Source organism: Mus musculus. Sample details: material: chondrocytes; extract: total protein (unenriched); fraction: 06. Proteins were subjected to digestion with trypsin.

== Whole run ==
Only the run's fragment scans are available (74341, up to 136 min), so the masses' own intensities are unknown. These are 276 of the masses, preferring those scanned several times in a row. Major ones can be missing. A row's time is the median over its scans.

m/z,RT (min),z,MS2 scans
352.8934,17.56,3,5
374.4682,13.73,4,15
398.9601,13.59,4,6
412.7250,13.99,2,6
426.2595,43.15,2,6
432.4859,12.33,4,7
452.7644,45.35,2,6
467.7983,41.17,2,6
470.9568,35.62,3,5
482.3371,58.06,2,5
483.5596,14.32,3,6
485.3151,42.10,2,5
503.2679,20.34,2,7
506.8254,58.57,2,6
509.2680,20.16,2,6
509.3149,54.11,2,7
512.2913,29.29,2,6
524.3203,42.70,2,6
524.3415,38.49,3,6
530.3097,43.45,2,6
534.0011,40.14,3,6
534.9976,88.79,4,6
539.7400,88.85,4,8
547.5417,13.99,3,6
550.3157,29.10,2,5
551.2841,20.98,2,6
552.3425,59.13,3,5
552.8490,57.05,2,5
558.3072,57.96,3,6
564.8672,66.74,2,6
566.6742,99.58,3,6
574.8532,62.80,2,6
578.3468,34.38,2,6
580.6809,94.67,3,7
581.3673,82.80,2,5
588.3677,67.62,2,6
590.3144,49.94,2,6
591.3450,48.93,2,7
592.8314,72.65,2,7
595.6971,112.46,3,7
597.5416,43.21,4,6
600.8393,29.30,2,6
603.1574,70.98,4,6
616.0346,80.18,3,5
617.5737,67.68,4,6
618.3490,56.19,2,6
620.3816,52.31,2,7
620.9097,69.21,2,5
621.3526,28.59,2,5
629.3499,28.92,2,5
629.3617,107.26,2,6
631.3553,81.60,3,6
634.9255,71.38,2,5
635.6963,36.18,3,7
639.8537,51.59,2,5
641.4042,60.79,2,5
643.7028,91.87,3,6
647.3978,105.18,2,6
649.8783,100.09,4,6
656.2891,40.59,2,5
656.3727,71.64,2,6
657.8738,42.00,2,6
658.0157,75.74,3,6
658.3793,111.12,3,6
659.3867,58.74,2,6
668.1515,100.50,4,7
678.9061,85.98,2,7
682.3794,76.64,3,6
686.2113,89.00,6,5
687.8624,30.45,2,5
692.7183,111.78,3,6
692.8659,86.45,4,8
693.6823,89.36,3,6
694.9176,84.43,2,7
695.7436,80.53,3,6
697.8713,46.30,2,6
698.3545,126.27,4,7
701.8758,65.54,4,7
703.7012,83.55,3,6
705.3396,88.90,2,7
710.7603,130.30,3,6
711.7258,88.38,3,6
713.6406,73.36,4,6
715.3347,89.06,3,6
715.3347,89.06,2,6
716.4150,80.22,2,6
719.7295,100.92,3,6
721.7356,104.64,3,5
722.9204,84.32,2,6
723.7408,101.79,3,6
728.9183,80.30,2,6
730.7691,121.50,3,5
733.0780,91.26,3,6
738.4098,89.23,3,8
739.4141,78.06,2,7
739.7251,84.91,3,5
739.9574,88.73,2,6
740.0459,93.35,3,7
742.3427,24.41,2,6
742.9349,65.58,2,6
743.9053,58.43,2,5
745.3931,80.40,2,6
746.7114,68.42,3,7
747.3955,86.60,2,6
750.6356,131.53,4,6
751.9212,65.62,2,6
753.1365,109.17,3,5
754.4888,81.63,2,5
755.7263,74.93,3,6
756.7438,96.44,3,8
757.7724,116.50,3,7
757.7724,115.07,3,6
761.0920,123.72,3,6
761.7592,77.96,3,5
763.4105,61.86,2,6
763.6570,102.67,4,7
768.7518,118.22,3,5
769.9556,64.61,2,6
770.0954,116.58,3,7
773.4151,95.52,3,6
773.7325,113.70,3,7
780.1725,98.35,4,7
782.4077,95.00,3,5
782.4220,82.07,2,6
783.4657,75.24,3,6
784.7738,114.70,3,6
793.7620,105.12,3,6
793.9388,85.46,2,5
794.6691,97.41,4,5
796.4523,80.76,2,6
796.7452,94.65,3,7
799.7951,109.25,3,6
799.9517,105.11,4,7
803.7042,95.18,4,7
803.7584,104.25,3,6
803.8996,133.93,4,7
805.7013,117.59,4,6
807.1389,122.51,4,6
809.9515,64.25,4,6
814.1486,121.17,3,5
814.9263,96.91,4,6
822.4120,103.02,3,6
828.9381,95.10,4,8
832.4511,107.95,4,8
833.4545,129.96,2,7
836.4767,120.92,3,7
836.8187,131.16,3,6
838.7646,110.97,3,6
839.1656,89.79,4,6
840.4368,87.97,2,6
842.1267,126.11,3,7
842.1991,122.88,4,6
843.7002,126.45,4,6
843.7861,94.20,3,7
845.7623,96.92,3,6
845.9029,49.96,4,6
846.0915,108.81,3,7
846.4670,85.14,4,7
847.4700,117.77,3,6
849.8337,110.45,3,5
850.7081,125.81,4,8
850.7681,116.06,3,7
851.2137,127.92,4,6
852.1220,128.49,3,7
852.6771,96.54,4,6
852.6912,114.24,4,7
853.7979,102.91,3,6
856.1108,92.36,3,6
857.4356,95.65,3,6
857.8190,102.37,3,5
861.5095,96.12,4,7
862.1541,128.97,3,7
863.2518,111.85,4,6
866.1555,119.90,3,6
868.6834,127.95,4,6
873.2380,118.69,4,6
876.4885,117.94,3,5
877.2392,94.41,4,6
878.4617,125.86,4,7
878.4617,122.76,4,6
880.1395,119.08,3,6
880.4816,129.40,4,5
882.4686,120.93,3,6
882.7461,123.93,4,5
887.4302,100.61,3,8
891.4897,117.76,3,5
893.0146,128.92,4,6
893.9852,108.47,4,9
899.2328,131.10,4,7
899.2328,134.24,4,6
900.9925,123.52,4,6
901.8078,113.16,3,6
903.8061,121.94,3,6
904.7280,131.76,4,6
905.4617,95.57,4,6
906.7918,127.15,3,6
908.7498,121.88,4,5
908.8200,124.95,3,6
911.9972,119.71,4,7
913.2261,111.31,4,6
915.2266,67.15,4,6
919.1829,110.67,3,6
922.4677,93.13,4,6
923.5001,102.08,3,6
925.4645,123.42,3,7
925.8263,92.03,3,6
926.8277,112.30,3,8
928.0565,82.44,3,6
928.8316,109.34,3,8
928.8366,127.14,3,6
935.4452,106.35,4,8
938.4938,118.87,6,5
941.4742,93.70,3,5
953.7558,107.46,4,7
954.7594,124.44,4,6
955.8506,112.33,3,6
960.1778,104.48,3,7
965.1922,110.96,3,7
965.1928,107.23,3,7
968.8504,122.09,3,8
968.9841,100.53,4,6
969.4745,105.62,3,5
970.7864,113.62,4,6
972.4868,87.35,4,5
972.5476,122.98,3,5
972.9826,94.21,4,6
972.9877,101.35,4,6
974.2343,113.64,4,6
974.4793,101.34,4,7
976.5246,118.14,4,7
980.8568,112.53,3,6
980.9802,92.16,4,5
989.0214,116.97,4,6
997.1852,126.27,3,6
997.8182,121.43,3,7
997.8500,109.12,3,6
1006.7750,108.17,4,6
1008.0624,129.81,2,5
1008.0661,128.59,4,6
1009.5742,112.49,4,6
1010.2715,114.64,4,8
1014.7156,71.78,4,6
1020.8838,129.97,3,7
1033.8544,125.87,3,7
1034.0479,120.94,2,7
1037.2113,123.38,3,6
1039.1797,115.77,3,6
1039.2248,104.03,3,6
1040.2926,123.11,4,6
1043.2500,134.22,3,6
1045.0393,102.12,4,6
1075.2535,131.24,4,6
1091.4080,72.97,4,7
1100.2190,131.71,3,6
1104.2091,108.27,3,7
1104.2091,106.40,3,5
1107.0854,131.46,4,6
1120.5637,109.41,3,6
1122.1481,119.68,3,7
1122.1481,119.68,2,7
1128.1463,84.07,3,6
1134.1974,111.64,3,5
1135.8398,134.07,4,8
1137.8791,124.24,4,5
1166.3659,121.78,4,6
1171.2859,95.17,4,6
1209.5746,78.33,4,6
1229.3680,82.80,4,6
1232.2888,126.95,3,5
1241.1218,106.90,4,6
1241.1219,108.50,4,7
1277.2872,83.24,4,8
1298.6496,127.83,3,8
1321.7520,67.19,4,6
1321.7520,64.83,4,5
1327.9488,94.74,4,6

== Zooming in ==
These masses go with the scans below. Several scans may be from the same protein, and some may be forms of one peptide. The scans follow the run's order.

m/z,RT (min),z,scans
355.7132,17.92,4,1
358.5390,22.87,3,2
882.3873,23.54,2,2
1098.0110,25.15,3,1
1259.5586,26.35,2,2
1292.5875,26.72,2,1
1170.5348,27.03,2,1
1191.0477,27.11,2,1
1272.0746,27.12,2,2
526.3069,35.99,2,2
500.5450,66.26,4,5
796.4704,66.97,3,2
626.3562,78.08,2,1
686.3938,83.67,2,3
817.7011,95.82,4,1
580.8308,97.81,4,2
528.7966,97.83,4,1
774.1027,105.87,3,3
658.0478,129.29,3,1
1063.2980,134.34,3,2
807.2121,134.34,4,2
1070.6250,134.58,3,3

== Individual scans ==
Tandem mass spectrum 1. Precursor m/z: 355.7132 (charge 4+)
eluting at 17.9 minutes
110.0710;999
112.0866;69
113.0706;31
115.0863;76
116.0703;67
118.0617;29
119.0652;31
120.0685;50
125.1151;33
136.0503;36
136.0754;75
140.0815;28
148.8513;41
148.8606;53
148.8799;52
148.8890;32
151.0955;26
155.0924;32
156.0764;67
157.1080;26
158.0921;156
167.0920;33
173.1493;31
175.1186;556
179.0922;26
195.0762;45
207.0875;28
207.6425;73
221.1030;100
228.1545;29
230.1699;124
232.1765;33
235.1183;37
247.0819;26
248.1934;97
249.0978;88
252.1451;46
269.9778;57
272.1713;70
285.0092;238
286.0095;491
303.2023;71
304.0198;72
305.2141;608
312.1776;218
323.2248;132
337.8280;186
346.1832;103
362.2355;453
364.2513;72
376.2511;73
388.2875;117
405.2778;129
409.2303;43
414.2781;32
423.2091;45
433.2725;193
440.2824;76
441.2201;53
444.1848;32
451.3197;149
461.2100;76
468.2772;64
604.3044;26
Possible identities: {"[TMTpro]-GANK[TMTpro]EHR": "99%"}
From: Ankyrin repeat domain-containing protein 17 (Ankrd17, Q99NH0)
Peak assignments: Imm-H (110.0710), Imm-R-NH3 (112.0866), y1-H2O (157.1080), y1-NH3 (158.0921), y1 (175.1186), whole tag (305.2141), y2 (312.1776), b1 (362.2355), a2 (405.2778), y3-H2O (423.2091), b2 (433.2725), y3 (441.2201)

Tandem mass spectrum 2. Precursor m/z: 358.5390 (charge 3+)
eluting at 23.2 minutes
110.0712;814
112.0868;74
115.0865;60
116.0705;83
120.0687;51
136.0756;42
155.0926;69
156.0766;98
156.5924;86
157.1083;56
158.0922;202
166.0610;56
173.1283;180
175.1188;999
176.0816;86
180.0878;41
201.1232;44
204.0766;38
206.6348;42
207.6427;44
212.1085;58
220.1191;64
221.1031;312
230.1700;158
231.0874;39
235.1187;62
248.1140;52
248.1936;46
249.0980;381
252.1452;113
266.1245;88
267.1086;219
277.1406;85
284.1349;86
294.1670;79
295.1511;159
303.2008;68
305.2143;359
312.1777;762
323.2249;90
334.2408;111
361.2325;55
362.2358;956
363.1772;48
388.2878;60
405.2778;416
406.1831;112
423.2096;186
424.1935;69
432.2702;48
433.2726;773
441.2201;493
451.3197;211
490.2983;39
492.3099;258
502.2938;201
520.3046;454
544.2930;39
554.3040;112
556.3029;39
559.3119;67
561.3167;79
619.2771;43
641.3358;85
Possible identities: {"[TMTpro]-GASIEHR": "99%"}
From: Ankyrin repeat domain-containing protein 17 (Ankrd17, Q99NH0)
Peak assignments: Imm-H (110.0712), Imm-R-NH3 (112.0868), y2++ (156.5924), y1-H2O (157.1083), y1-NH3 (158.0922), int(SI-CO) (173.1283), y1 (175.1188), int(SI) (201.1232), y3-H2O++ (212.1085), int(EH-H2O) (249.0980), int(EH) (267.1086), y2-H2O (294.1670), y2-NH3 (295.1511), whole tag (305.2143), y2 (312.1777), a1 (334.2408), b1 (362.2358), a2 (405.2778), y3-H2O (423.2096), y3-NH3 (424.1935), b2 (433.2726), y3 (441.2201), a3 (492.3099), b3-H2O (502.2938), b3 (520.3046), y4 (554.3040), y5 (641.3358)

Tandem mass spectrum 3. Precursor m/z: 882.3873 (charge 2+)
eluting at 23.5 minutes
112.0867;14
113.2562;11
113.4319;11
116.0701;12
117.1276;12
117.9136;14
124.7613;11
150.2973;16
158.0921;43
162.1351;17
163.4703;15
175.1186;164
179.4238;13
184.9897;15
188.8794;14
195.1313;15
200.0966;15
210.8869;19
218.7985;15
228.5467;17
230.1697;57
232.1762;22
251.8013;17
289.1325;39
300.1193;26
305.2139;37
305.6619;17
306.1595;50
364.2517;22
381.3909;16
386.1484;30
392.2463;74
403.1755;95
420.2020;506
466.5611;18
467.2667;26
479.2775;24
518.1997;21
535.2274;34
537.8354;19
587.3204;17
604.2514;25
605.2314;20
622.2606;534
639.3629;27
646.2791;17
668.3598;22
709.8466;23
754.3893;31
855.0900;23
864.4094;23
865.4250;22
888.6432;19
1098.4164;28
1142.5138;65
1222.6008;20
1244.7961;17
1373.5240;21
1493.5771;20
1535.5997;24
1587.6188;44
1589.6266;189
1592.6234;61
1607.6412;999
Possible identities: {"[TMTpro]-SSSTSESGDSDNMR": "99%"}
From: Ankyrin repeat domain-containing protein 17 (Ankrd17, Q99NH0)
Peak assignments: Imm-R-NH3 (112.0867), y1-NH3 (158.0921), y1 (175.1186), y2-NH3 (289.1325), whole tag (305.2139), y2 (306.1595), a1 (364.2517), b1 (392.2463), y3-NH3 (403.1755), y3 (420.2020), b2 (479.2775), y4-NH3 (518.1997), y4 (535.2274), y5-H2O (604.2514), y5-NH3 (605.2314), y5 (622.2606), b5 (754.3893), b6-H2O (865.4250), b9 (1142.5138)

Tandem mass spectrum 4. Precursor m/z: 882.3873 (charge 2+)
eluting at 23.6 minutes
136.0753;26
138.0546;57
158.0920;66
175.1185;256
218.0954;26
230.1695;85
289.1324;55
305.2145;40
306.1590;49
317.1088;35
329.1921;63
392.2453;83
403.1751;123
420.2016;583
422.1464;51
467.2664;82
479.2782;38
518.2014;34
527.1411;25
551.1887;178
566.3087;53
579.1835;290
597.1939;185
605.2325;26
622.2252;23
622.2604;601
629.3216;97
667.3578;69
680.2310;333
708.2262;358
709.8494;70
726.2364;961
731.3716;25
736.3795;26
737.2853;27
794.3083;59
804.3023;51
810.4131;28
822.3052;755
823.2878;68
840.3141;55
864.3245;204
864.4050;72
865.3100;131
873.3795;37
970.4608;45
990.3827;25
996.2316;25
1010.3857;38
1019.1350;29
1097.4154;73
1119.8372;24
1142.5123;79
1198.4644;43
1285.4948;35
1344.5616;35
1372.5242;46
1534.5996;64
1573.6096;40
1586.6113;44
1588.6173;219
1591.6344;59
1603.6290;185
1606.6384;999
Same precursor as scan 3 and at about the same time. Recurring here: scan 3's b1, b2, b9, y1, y2, y3 and y5.
Possible identities: {"[TMTpro]-SSSTSESGDSDNMR": "99%"}
From: Ankyrin repeat domain-containing protein 17 (Ankrd17, Q99NH0)
Peak assignments: y1-NH3 (158.0920), y1 (175.1185), y2-NH3 (289.1324), whole tag (305.2145), y2 (306.1590), int(SDN) (317.1088), b1 (392.2453), y3-NH3 (403.1751), y3 (420.2016), b2 (479.2782), y4-NH3 (518.2014), b3 (566.3087), y5-NH3 (605.2325), y5 (622.2604), b4 (667.3578), b5-H2O (736.3795), y6 (737.2853), y7 (794.3083), p-H2O++ (873.3795), b7 (970.4608), y9 (1010.3857), y10 (1097.4154), b9 (1142.5123), y11 (1198.4644), y12 (1285.4948), b11 (1344.5616), y13 (1372.5242)

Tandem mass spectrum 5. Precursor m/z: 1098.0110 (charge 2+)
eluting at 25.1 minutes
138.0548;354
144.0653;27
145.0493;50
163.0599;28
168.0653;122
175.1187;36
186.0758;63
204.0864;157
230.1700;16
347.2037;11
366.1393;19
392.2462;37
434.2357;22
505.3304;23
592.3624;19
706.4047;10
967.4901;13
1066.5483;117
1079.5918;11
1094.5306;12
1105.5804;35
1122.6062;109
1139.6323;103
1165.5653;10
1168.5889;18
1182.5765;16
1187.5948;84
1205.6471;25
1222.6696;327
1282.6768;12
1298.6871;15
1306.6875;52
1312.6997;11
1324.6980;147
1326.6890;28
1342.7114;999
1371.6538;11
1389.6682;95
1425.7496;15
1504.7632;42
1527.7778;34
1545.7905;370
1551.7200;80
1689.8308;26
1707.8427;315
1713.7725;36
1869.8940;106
Possible identities: {"[TMTpro]-SLSN[Glycan:HexNAc2Hex4]STAR with an M+1 precursor": "90%"}
From: Serpin H1 (Serpinh1, P19324)
Peak assignments: HexNAc fragment oxonium (138.0548), HexNAc fragment oxonium (144.0653), HexNAc-2H2O oxonium (168.0653), y1 (175.1187), HexNAc-H2O oxonium (186.0758), HexNAc oxonium (204.0864), y3 (347.2037), HexHexNAc oxonium (366.1393), b1 (392.2462), y4 (434.2357), b2 (505.3304), b3 (592.3624), b4 (706.4047), Y0 (1139.6323), Y1 (1342.7114), Y2 (1545.7905), Y3 (1707.8427), Y4 (1869.8940)

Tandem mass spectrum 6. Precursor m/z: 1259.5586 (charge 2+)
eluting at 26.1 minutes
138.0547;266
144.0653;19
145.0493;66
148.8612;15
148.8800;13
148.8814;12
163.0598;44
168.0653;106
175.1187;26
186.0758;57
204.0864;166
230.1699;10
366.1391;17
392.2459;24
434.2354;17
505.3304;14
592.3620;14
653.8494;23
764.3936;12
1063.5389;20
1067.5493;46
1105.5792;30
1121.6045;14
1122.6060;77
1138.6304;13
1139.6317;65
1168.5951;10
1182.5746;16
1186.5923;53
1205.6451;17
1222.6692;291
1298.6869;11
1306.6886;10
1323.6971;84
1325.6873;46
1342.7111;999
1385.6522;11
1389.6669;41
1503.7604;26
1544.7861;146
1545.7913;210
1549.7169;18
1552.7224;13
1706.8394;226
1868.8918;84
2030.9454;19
Possible identities: {"[TMTpro]-SLSN[Glycan:HexNAc2Hex6]STAR": "90%"}
From: Serpin H1 (Serpinh1, P19324)
Peak assignments: HexNAc fragment oxonium (138.0547), HexNAc fragment oxonium (144.0653), HexNAc-2H2O oxonium (168.0653), y1 (175.1187), HexNAc-H2O oxonium (186.0758), HexNAc oxonium (204.0864), HexHexNAc oxonium (366.1391), b1 (392.2459), y4 (434.2354), b2 (505.3304), b3 (592.3620), Y0 (1139.6317), Y1 (1342.7111), Y2 (1545.7913)

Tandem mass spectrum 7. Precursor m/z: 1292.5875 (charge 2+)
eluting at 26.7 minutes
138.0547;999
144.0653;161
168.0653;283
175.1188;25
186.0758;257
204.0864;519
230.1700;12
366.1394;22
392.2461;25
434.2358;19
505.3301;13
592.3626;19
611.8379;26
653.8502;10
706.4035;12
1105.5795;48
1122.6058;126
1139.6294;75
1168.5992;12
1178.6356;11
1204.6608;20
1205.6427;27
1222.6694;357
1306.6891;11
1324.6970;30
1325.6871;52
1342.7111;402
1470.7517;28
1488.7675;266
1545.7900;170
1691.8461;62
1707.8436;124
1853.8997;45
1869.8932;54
Possible identities: {"[TMTpro]-SLSN[Glycan:HexNAc4Hex3Fuc1]STAR": "90%"}
From: Serpin H1 (Serpinh1, P19324)
Peak assignments: HexNAc fragment oxonium (138.0547), HexNAc fragment oxonium (144.0653), HexNAc-2H2O oxonium (168.0653), y1 (175.1188), HexNAc-H2O oxonium (186.0758), HexNAc oxonium (204.0864), HexHexNAc oxonium (366.1394), b1 (392.2461), y4 (434.2358), b2 (505.3301), b3 (592.3626), b4 (706.4035), Y0 (1139.6294), Y1 (1342.7111), Y1+Fuc (1488.7675), Y2 (1545.7900), Y2+Fuc (1691.8461), Y3 (1707.8436), Y4 (1869.8932)

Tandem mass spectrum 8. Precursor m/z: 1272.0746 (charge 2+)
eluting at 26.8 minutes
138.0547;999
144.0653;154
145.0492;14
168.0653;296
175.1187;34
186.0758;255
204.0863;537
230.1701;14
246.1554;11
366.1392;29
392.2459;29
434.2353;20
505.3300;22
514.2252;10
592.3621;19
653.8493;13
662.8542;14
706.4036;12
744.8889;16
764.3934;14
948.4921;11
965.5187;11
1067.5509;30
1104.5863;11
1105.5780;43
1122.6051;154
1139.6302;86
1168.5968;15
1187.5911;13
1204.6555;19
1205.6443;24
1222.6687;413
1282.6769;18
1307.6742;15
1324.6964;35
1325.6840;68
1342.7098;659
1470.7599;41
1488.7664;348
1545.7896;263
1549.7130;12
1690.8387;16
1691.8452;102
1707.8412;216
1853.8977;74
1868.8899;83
Possible identities: {"[TMTpro]-SLSN[Glycan:HexNAc3Hex4Fuc1]STAR": "90%"}
From: Serpin H1 (Serpinh1, P19324)
Peak assignments: HexNAc fragment oxonium (138.0547), HexNAc fragment oxonium (144.0653), HexNAc-2H2O oxonium (168.0653), y1 (175.1187), HexNAc-H2O oxonium (186.0758), HexNAc oxonium (204.0863), y2 (246.1554), HexHexNAc oxonium (366.1392), b1 (392.2459), y4 (434.2353), b2 (505.3300), b3 (592.3621), b4 (706.4036), Y1+Fuc++ (744.8889), b7-NH3 (948.4921), b7 (965.5187), Y0 (1139.6302), Y1 (1342.7098), Y1+Fuc (1488.7664), Y2 (1545.7896), Y2+Fuc (1691.8452), Y3 (1707.8412)

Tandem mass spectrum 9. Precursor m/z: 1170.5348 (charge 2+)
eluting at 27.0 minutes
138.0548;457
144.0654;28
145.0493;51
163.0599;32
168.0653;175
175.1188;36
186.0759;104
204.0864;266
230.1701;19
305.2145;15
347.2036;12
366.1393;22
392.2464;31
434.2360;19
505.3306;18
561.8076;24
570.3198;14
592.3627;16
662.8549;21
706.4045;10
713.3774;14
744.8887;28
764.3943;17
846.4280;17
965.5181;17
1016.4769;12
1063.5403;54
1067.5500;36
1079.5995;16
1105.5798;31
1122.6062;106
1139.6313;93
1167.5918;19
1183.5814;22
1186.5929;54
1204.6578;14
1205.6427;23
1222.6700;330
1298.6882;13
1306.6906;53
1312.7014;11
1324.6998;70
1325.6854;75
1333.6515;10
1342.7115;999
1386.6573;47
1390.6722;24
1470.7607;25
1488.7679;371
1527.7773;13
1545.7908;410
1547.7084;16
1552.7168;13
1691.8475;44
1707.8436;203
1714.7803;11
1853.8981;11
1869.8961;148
Possible identities: {"[TMTpro]-SLSN[Glycan:HexNAc2Hex4Fuc1]STAR": "90%"}
From: Serpin H1 (Serpinh1, P19324)
Peak assignments: HexNAc fragment oxonium (138.0548), HexNAc fragment oxonium (144.0654), HexNAc-2H2O oxonium (168.0653), y1 (175.1188), HexNAc-H2O oxonium (186.0759), HexNAc oxonium (204.0864), whole tag (305.2145), y3 (347.2036), HexHexNAc oxonium (366.1393), b1 (392.2464), y4 (434.2360), b2 (505.3306), Y0++ (570.3198), b3 (592.3627), b4 (706.4045), Y1+Fuc++ (744.8887), Y2+Fuc++ (846.4280), b7 (965.5181), Y5++ (1016.4769), Y0 (1139.6313), Y1 (1342.7115), Y1+Fuc (1488.7679), Y2 (1545.7908), Y2+Fuc (1691.8475), Y3 (1707.8436), Y4 (1869.8961)

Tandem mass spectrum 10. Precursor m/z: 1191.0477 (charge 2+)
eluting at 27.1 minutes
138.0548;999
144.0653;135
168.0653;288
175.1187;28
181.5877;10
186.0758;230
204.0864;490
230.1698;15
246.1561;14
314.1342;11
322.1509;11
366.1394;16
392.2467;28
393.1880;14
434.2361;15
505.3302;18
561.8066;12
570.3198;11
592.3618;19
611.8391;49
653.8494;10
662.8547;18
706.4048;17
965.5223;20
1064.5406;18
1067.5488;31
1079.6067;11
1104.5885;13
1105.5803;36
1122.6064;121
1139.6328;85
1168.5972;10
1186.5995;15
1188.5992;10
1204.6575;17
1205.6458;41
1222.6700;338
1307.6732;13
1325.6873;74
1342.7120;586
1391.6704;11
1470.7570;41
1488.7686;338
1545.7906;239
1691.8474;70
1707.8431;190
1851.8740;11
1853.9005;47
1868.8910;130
Possible identities: {"[TMTpro]-SLSN[Glycan:HexNAc3Hex3Fuc1]STAR": "90%"}
From: Serpin H1 (Serpinh1, P19324)
Peak assignments: HexNAc fragment oxonium (138.0548), HexNAc fragment oxonium (144.0653), HexNAc-2H2O oxonium (168.0653), y1 (175.1187), HexNAc-H2O oxonium (186.0758), HexNAc oxonium (204.0864), y2 (246.1561), HexHexNAc oxonium (366.1394), b1 (392.2467), y4 (434.2361), b2 (505.3302), Y0++ (570.3198), b3 (592.3618), b4 (706.4048), b7 (965.5223), Y0 (1139.6328), Y1 (1342.7120), Y1+Fuc (1488.7686), Y2 (1545.7906), Y2+Fuc (1691.8474), Y3 (1707.8431)

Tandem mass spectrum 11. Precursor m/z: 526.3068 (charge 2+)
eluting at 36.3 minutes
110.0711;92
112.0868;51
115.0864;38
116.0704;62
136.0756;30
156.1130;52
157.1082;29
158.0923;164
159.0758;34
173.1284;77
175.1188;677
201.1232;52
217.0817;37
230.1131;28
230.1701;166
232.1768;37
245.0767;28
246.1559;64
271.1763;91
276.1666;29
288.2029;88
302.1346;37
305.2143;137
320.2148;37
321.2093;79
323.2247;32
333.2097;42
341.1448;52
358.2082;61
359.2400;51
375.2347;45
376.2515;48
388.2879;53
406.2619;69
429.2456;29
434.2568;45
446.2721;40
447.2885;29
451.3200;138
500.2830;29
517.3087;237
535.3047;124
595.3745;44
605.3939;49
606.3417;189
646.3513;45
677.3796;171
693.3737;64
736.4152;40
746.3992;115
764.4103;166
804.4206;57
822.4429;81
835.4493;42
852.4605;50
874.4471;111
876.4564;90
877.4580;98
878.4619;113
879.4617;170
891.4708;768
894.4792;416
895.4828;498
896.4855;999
Possible identities: {"[TMTpro]-TEAASLR": "99%"}
From: Ribosomal RNA-processing protein 7 homolog A (Rrp7a, Q9D1C9)
Peak assignments: Imm-R-NH3 (112.0868), y1-H2O (157.1082), y1-NH3 (158.0923), y1 (175.1188), int(AAS) (230.1131), y2-NH3 (271.1763), y2 (288.2029), whole tag (305.2143), y3-NH3 (358.2082), y3 (375.2347), b1 (406.2619), y4-NH3 (429.2456), y4 (446.2721), y5-NH3 (500.2830), y5 (517.3087), b2 (535.3047), b3 (606.3417), y6 (646.3513), b4 (677.3796), a5 (736.4152), b5-H2O (746.3992), b5 (764.4103)

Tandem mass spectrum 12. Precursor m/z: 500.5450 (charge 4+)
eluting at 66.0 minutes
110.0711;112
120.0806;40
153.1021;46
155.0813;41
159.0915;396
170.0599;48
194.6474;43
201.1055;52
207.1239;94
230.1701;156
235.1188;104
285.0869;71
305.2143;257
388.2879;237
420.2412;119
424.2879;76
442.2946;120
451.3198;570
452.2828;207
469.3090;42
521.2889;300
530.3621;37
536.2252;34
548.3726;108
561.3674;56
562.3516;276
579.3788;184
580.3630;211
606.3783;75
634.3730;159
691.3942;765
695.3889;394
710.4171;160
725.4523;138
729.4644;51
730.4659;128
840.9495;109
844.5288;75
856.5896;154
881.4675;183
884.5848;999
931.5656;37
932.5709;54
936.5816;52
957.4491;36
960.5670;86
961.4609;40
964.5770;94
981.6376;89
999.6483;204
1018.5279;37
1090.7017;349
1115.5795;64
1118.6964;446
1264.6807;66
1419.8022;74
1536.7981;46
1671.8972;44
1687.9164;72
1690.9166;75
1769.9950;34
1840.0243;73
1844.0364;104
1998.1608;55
Possible identities: {"[TMTpro]-FK[TMTpro]PHWDEK[TMTpro]": "99%"}
From: Serpin H1 (Serpinh1, P19324)
Peak assignments: Imm-H (110.0711), Imm-F (120.0806), Imm-W (159.0915), int(PH-CO) (207.1239), int(PH) (235.1188), whole tag (305.2143), a1 (424.2879), y1 (451.3198), b1 (452.2828), int(K[TMTpro]P) (530.3621), int(PHWD) (536.2252), y2-H2O (562.3516), y2 (580.3630), y3 (695.3889), a2 (856.5896), y4 (881.4675), b2 (884.5848), b3 (981.6376), y5 (1018.5279), a4 (1090.7017), y6 (1115.5795), b4 (1118.6964), b6 (1419.8022)

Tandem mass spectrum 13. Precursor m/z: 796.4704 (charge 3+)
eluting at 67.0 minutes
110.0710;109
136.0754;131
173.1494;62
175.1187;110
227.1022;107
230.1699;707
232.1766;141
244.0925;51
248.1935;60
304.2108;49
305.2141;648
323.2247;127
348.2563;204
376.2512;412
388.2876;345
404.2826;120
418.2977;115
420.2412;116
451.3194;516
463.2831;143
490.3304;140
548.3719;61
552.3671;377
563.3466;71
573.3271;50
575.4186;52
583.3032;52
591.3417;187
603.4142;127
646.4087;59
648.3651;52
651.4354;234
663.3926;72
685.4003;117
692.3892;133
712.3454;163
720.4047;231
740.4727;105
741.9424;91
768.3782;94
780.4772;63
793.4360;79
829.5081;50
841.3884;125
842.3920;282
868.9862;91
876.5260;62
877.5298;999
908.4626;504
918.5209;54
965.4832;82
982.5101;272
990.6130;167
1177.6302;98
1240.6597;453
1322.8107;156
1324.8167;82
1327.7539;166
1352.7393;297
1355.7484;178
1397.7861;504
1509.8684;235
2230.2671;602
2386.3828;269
Possible identities: {"[TMTpro]-ASQTTDGK[TMTpro]LPEVTK[TMTpro]": "99%"}
From: Serpin H1 (Serpinh1, P19324)
Peak assignments: whole tag (305.2141), a1 (348.2563), b1 (376.2512), y1 (451.3194), b2 (463.2831), y2 (552.3671), a3 (563.3466), b3-H2O (573.3271), b3 (591.3417), int(GK[TMTpro]L) (603.4142), y3 (651.4354), b4 (692.3892), y8++ (740.4727), y4 (780.4772), b5 (793.4360), b11++ (868.9862), y5 (877.5298), b6 (908.4626), b12++ (918.5209), b7 (965.4832), y6 (990.6130), b8 (1397.7861)

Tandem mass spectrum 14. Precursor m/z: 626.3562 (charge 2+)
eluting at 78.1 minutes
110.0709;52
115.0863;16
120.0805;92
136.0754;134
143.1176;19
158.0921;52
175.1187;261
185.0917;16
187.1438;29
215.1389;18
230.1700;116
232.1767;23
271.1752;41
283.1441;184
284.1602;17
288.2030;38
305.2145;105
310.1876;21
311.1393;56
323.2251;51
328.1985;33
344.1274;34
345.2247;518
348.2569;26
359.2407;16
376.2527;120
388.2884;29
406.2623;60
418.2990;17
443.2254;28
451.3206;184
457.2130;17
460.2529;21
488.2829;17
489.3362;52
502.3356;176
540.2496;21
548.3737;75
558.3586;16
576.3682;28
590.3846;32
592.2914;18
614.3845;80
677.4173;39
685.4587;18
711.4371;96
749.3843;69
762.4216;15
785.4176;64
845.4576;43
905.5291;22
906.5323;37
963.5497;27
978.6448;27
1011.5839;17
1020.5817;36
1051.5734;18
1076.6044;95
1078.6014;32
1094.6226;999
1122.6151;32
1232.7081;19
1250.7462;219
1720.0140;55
Possible identities: {"[TMTpro]-TPMDLTIR with an M+1 precursor": "90%"}
From: Leucine-rich repeats and immunoglobulin-like domains protein 3 (Lrig3, Q6P1C6) (or a close relative)
Peak assignments: y1-NH3 (158.0921), y1 (175.1187), y2-NH3 (271.1752), y2 (288.2030), whole tag (305.2145), b1 (406.2623), y4 (502.3356), b4 (749.3843), y7 (845.4576), b7 (1076.6044)

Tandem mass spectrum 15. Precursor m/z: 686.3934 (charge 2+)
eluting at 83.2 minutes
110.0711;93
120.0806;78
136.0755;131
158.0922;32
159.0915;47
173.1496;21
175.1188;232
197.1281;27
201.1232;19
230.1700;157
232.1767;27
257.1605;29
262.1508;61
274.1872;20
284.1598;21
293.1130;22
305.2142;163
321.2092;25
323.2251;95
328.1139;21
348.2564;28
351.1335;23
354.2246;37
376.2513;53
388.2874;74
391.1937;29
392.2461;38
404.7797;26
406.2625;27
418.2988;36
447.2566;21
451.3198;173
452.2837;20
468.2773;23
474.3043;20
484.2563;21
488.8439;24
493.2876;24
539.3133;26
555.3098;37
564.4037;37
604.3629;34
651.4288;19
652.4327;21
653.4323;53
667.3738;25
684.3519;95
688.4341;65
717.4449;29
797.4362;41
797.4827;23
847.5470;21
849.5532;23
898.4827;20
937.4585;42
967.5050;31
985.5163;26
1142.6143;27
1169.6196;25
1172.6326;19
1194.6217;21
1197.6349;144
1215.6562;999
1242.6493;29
Possible identities: {"[TMTpro]-SYEITSLVR": "99%"}
From: Sphingomyelin phosphodiesterase 4 (Smpd4, Q6ZPR5)
Peak assignments: Imm-Y (136.0755), y1-NH3 (158.0922), y1 (175.1188), y2-NH3 (257.1605), y2 (274.1872), whole tag (305.2142), b1 (392.2461), y4 (474.3043), b2 (555.3098), b3 (684.3519), y6 (688.4341), b4 (797.4362), b5 (898.4827), b6-H2O (967.5050), b6 (985.5163)

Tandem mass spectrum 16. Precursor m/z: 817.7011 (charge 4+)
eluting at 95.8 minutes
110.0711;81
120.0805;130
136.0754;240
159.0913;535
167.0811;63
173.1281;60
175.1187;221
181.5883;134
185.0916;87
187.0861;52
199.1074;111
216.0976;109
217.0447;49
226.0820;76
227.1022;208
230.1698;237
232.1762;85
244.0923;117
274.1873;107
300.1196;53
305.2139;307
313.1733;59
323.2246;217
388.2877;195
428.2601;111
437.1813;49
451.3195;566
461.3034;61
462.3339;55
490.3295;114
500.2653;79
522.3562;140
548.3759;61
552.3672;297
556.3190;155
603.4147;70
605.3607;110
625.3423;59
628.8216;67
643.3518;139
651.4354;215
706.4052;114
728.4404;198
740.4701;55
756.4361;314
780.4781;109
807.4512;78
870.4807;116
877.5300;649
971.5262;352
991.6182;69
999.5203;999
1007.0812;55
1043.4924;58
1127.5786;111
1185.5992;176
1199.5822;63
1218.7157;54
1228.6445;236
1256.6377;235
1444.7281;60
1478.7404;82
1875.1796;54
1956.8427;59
Relative to scan 13, the neutral mass is about 880.39 Da heavier. Shared peaks include scan 13's y1, y2, y3, y4, y5 and y8++. Shifted by that mass: that scan's b1 to 1256.6377 (b11 here).
Possible identities: {"RSALQSINEWASQTTDGK[TMTpro]LPEVTK[TMTpro]": "99%"}
From: Serpin H1 (Serpinh1, P19324)
Peak assignments: Imm-W (159.0913), int(PE-CO) (199.1074), int(QS) (216.0976), int(NE-H2O) (226.0820), int(PE) (227.1022), int(NE) (244.0923), whole tag (305.2139), b6-H2O++ (313.1733), b4 (428.2601), y1 (451.3195), int(GK[TMTpro]-CO) (462.3339), int(GK[TMTpro]) (490.3295), b9++ (500.2653), y2 (552.3672), b5 (556.3190), int(GK[TMTpro]L) (603.4147), int(DGK[TMTpro]) (605.3607), b6-H2O (625.3423), b11++ (628.8216), b6 (643.3518), y3 (651.4354), int(TDGK[TMTpro]) (706.4052), a7 (728.4404), y8++ (740.4701), b7 (756.4361), y4 (780.4781), b8 (870.4807), y5 (877.5300), a9 (971.5262), b9 (999.5203), b10 (1185.5992), a11 (1228.6445), b11 (1256.6377)

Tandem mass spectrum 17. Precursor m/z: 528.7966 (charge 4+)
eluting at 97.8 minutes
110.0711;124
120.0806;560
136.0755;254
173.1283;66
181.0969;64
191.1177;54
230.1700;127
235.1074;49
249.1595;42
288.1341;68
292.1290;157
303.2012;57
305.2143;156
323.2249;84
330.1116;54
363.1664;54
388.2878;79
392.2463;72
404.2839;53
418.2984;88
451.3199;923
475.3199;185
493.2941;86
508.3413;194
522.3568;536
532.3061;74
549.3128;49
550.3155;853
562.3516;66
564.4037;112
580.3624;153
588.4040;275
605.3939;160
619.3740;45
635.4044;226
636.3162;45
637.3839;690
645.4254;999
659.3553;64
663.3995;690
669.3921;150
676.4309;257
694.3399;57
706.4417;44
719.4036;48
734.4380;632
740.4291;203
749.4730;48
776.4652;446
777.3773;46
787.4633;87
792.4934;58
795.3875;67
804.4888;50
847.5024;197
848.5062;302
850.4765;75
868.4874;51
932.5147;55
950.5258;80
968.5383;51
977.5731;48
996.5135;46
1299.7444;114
Possible identities: {"[TMTpro]-STGLAFSLYQAM[Oxidation]AK[TMTpro]": "99%"}
From: Serpin H1 (Serpinh1, P19324)
Peak assignments: Imm-F (120.0806), Imm-Y (136.0755), int(FS) (235.1074), int(YQ) (292.1290), whole tag (305.2143), int(YQA) (363.1664), b1 (392.2463), y1 (451.3199), b2 (493.2941), y2 (522.3568), b3-H2O (532.3061), b3 (550.3155), y3-CH4SO (605.3939), a4 (635.4044), b4 (663.3995), y3 (669.3921), y4-CH4SO (676.4309), a5 (706.4417), b5 (734.4380), y4 (740.4291), y5-CH4SO (804.4888), y5 (868.4874), b7-H2O (950.5258), b7 (968.5383)

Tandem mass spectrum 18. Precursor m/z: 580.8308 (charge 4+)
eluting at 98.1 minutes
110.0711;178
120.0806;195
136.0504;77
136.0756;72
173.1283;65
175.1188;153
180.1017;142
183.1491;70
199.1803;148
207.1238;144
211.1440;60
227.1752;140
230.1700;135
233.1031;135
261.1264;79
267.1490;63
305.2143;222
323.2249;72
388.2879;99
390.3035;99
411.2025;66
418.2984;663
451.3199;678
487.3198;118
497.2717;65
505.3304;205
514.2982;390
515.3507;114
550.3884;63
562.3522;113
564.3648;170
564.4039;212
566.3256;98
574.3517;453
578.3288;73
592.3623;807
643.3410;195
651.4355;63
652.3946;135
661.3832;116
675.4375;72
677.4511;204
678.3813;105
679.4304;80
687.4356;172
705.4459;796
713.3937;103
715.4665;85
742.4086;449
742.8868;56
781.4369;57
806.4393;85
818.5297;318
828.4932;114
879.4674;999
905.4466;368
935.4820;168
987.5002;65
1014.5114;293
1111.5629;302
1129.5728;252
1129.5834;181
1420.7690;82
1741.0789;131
Possible identities: {"[TMTpro]-LSSLIILM[Oxidation]PH[Oxidation]HVEPLER": "55%", "[TMTpro]-LSSLIILM[Oxidation]P[Oxidation]HHVEPLER": "20%", "other": "25%"}
The doubt is over which residue is modified.
From: Serpin H1 (Serpinh1, P19324), if the peptide is right
Peak assignments for the leading candidate: Imm-H (110.0711), y1 (175.1188), int(PL-CO) (183.1491), int(LI-CO) (199.1803), int(PL) (211.1440), int(LI) (227.1752), int(LM[Oxidation]) (261.1264), whole tag (305.2143), a1 (390.3035), b1 (418.2984), b2-H2O (487.3198), y4-NH3 (497.2717), b2 (505.3304), y4 (514.2982), a3 (564.3648), b3-H2O (574.3517), b3 (592.3623), y5 (643.3410), a4 (677.4511), b4-H2O (687.4356), b4 (705.4459), y6 (742.4086), y12-H2O++ (742.8868), b5 (818.5297), y7 (879.4674), y8-H2O (1014.5114), y9-H2O (1111.5629), y9 (1129.5728)

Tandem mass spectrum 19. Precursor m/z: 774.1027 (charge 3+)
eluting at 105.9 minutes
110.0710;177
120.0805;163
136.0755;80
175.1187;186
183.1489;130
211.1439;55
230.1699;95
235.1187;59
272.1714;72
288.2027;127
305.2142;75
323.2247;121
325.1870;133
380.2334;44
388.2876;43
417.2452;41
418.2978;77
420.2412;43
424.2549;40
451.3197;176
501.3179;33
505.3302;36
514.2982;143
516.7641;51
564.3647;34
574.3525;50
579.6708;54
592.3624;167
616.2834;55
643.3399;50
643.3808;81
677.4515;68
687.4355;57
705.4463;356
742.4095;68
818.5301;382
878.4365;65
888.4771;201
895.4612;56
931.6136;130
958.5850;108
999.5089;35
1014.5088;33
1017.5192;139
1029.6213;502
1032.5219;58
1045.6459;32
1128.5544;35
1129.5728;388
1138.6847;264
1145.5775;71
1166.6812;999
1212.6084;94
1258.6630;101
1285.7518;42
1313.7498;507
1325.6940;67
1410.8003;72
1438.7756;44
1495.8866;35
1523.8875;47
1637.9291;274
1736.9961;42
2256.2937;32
Possible identities: {"[TMTpro]-LSSLIILM[Oxidation]PHH[Oxidation]VEPLER": "70%", "other": "30%"}
From: Serpin H1 (Serpinh1, P19324), if the peptide is right
Peak assignments: Imm-H (110.0710), y1 (175.1187), whole tag (305.2142), y3 (417.2452), b1 (418.2978), b2 (505.3302), y4 (514.2982), y8++ (516.7641), a3 (564.3647), b3-H2O (574.3525), b3 (592.3624), int(PHH[Oxidation]VE) (616.2834), y5 (643.3399), a4 (677.4515), b4-H2O (687.4355), b4 (705.4463), y6 (742.4095), b5 (818.5301), y7-NH3 (878.4365), y7 (895.4612), b6 (931.6136), y8-H2O (1014.5088), y8 (1032.5219), y9 (1129.5728), y10-CH4SO (1212.6084), y11-CH4SO (1325.6940), y12-CH4SO (1438.7756)

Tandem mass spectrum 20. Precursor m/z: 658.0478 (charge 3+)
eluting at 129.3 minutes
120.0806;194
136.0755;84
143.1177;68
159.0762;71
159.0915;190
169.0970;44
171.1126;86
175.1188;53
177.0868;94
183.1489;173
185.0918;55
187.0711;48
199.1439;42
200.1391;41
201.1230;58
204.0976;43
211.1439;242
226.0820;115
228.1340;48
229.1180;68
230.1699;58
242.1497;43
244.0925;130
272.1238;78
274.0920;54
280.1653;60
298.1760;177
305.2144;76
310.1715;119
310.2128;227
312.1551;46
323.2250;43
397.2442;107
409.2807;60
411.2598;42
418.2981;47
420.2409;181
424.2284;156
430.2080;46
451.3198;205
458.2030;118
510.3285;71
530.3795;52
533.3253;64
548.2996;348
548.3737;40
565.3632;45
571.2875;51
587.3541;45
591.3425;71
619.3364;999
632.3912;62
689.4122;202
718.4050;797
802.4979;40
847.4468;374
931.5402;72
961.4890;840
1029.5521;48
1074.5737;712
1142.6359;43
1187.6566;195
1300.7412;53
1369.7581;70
Possible identities: {"[TMTpro]-DQAVENILLSPLVVAS": "99%"}
From: Serpin H1 (Serpinh1, P19324)
Peak assignments: int(AV-CO) (143.1177), y2-H2O (159.0762), int(AV) (171.1126), y2 (177.0868), int(PL-CO) (183.1489), int(SP) (185.0918), int(VV) (199.1439), int(NI-CO) (200.1391), int(LS) (201.1230), int(PL) (211.1439), int(EN-H2O) (226.0820), int(NI) (228.1340), int(VE) (229.1180), int(EN) (244.0925), int(LSP-H2O) (280.1653), int(LSP) (298.1760), whole tag (305.2144), int(PLV) (310.2128), int(SPLV) (397.2442), int(PLVV) (409.2807), int(LLSP) (411.2598), b1 (420.2409), b2 (548.2996), a3 (591.3425), b3 (619.3364), b4 (718.4050), b5 (847.4468), b6 (961.4890), b7 (1074.5737), b8 (1187.6566), b9 (1300.7412), b10-H2O (1369.7581)

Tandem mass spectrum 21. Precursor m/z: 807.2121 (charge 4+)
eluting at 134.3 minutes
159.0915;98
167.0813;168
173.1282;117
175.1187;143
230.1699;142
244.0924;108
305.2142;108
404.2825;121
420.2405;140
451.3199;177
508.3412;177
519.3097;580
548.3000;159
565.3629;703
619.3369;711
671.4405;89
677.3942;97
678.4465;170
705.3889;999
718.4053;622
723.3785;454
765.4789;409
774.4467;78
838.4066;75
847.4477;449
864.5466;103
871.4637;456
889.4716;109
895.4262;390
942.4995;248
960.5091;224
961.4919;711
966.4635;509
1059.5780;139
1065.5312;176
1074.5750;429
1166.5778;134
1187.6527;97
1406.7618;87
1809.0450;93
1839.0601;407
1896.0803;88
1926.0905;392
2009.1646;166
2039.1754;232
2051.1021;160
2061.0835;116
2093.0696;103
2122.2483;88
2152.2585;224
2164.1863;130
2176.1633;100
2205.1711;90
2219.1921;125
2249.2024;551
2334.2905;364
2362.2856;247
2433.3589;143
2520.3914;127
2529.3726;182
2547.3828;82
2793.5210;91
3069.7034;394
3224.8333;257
Possible identities: unassigned

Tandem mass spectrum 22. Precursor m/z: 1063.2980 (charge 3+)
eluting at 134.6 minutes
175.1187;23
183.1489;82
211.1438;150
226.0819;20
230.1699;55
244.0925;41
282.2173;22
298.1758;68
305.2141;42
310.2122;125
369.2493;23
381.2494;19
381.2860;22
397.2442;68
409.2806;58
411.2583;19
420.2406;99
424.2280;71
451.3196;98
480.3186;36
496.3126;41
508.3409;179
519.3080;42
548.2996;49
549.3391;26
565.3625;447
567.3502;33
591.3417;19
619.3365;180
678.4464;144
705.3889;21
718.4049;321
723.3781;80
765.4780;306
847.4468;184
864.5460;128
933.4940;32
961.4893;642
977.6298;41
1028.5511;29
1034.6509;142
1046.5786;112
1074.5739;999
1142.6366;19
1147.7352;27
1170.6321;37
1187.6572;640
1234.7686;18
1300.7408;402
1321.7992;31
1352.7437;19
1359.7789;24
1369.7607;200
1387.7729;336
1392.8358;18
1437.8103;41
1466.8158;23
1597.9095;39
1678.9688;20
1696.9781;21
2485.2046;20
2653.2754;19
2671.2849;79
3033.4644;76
Compared with scan 20, the neutral mass is about 1215.75 Da heavier. Recurring here: that scan's b2, b3, b4, b5, b6, b7, b8 and b9. Shifted by that mass: that scan's y2 to 1392.8358 (y12 here).
Possible identities: {"[TMTpro]-DQAVENILLSPLVVASSLGLVSLGGK[TMTpro]": "99%"}
From: Serpin H1 (Serpinh1, P19324)
Peak assignments: int(PL-CO) (183.1489), int(PL) (211.1438), int(EN-H2O) (226.0819), int(EN) (244.0925), int(LSP) (298.1758), whole tag (305.2141), int(PLV) (310.2122), int(SPLV) (397.2442), int(PLVV) (409.2806), int(LLSP) (411.2583), b1 (420.2406), y1 (451.3196), y7-H2O++ (480.3186), y2 (508.3409), b2 (548.2996), y3 (565.3625), int(PLVVAS) (567.3502), a3 (591.3417), b3 (619.3365), y4 (678.4464), b4 (718.4049), y5 (765.4780), b5 (847.4468), y6 (864.5460), a6 (933.4940), b6 (961.4893), y7 (977.6298), y8 (1034.6509), a7 (1046.5786), b7 (1074.5739), y9 (1147.7352), b8-NH3 (1170.6321), b8 (1187.6572), y10 (1234.7686), b9 (1300.7408), y11 (1321.7992), a10 (1359.7789), b10-H2O (1369.7607), b10 (1387.7729), y12 (1392.8358), b11-H2O (1466.8158), b12 (1597.9095), b13-H2O (1678.9688), b13 (1696.9781)

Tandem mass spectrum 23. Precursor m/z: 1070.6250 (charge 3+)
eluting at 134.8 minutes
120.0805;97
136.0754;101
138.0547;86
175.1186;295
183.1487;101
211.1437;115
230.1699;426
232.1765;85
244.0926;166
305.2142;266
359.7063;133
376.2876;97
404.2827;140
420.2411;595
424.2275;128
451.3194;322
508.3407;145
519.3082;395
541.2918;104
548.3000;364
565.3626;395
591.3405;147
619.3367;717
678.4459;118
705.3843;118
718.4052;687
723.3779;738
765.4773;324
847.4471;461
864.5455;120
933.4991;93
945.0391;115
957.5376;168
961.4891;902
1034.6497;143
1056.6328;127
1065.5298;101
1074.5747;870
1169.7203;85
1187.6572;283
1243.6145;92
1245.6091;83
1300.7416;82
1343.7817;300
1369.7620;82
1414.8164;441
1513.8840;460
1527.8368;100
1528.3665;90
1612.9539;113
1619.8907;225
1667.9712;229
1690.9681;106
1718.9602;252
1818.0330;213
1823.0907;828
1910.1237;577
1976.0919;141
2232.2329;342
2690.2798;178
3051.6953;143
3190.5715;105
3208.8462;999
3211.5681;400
Possible identities: no reliable match

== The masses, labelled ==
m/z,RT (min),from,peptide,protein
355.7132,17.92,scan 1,[TMTpro]-GANK[TMTpro]EHR,Ankrd17
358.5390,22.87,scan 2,[TMTpro]-GASIEHR,Ankrd17
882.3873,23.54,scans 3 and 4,[TMTpro]-SSSTSESGDSDNMR,Ankrd17
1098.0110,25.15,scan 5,[TMTpro]-SLSN[Glycan:HexNAc2Hex4]STAR with an M+1 precursor,Serpinh1
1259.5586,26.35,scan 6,[TMTpro]-SLSN[Glycan:HexNAc2Hex6]STAR,Serpinh1
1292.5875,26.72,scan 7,[TMTpro]-SLSN[Glycan:HexNAc4Hex3Fuc1]STAR,Serpinh1
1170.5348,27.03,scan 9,[TMTpro]-SLSN[Glycan:HexNAc2Hex4Fuc1]STAR,Serpinh1
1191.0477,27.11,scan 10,[TMTpro]-SLSN[Glycan:HexNAc3Hex3Fuc1]STAR,Serpinh1
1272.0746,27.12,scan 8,[TMTpro]-SLSN[Glycan:HexNAc3Hex4Fuc1]STAR,Serpinh1
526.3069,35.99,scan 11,[TMTpro]-TEAASLR,Rrp7a
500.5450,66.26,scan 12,[TMTpro]-FK[TMTpro]PHWDEK[TMTpro],Serpinh1
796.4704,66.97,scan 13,[TMTpro]-ASQTTDGK[TMTpro]LPEVTK[TMTpro],Serpinh1
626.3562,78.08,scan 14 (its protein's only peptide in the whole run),[TMTpro]-TPMDLTIR with an M+1 precursor,Lrig3 (or a close relative) (rests on one peptide)
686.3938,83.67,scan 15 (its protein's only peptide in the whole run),[TMTpro]-SYEITSLVR,Smpd4 (rests on one peptide)
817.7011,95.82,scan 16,RSALQSINEWASQTTDGK[TMTpro]LPEVTK[TMTpro],Serpinh1
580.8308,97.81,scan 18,[TMTpro]-LSSLIILM[Oxidation]PH[Oxidation]HVEPLER (uncertain),"Serpinh1, if the peptide is right"
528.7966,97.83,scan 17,[TMTpro]-STGLAFSLYQAM[Oxidation]AK[TMTpro],Serpinh1
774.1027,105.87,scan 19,[TMTpro]-LSSLIILM[Oxidation]PHH[Oxidation]VEPLER (uncertain),"Serpinh1, if the peptide is right"
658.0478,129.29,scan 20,[TMTpro]-DQAVENILLSPLVVAS,Serpinh1
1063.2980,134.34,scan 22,[TMTpro]-DQAVENILLSPLVVASSLGLVSLGGK[TMTpro],Serpinh1
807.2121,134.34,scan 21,unlabelled,-
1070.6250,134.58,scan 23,unlabelled,-

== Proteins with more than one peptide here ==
- Scans 1, 2, 3 and 4: 3 peptides of Ankyrin repeat domain-containing protein 17 (Ankrd17, Q99NH0). These scans cover residues 1102-1108, 1169-1175 and 1601-1614 of its 2603 residues.
- Scans 5, 6, 7, 8, 9, 10, 12, 13, 16, 17, 20 and 22: 7 peptides of Serpin H1 (Serpinh1, P19324). These scans cover residues 46-85, 116-123, 166-189 and 205-212 of its 417 residues. Scans 18 and 19 may belong here too.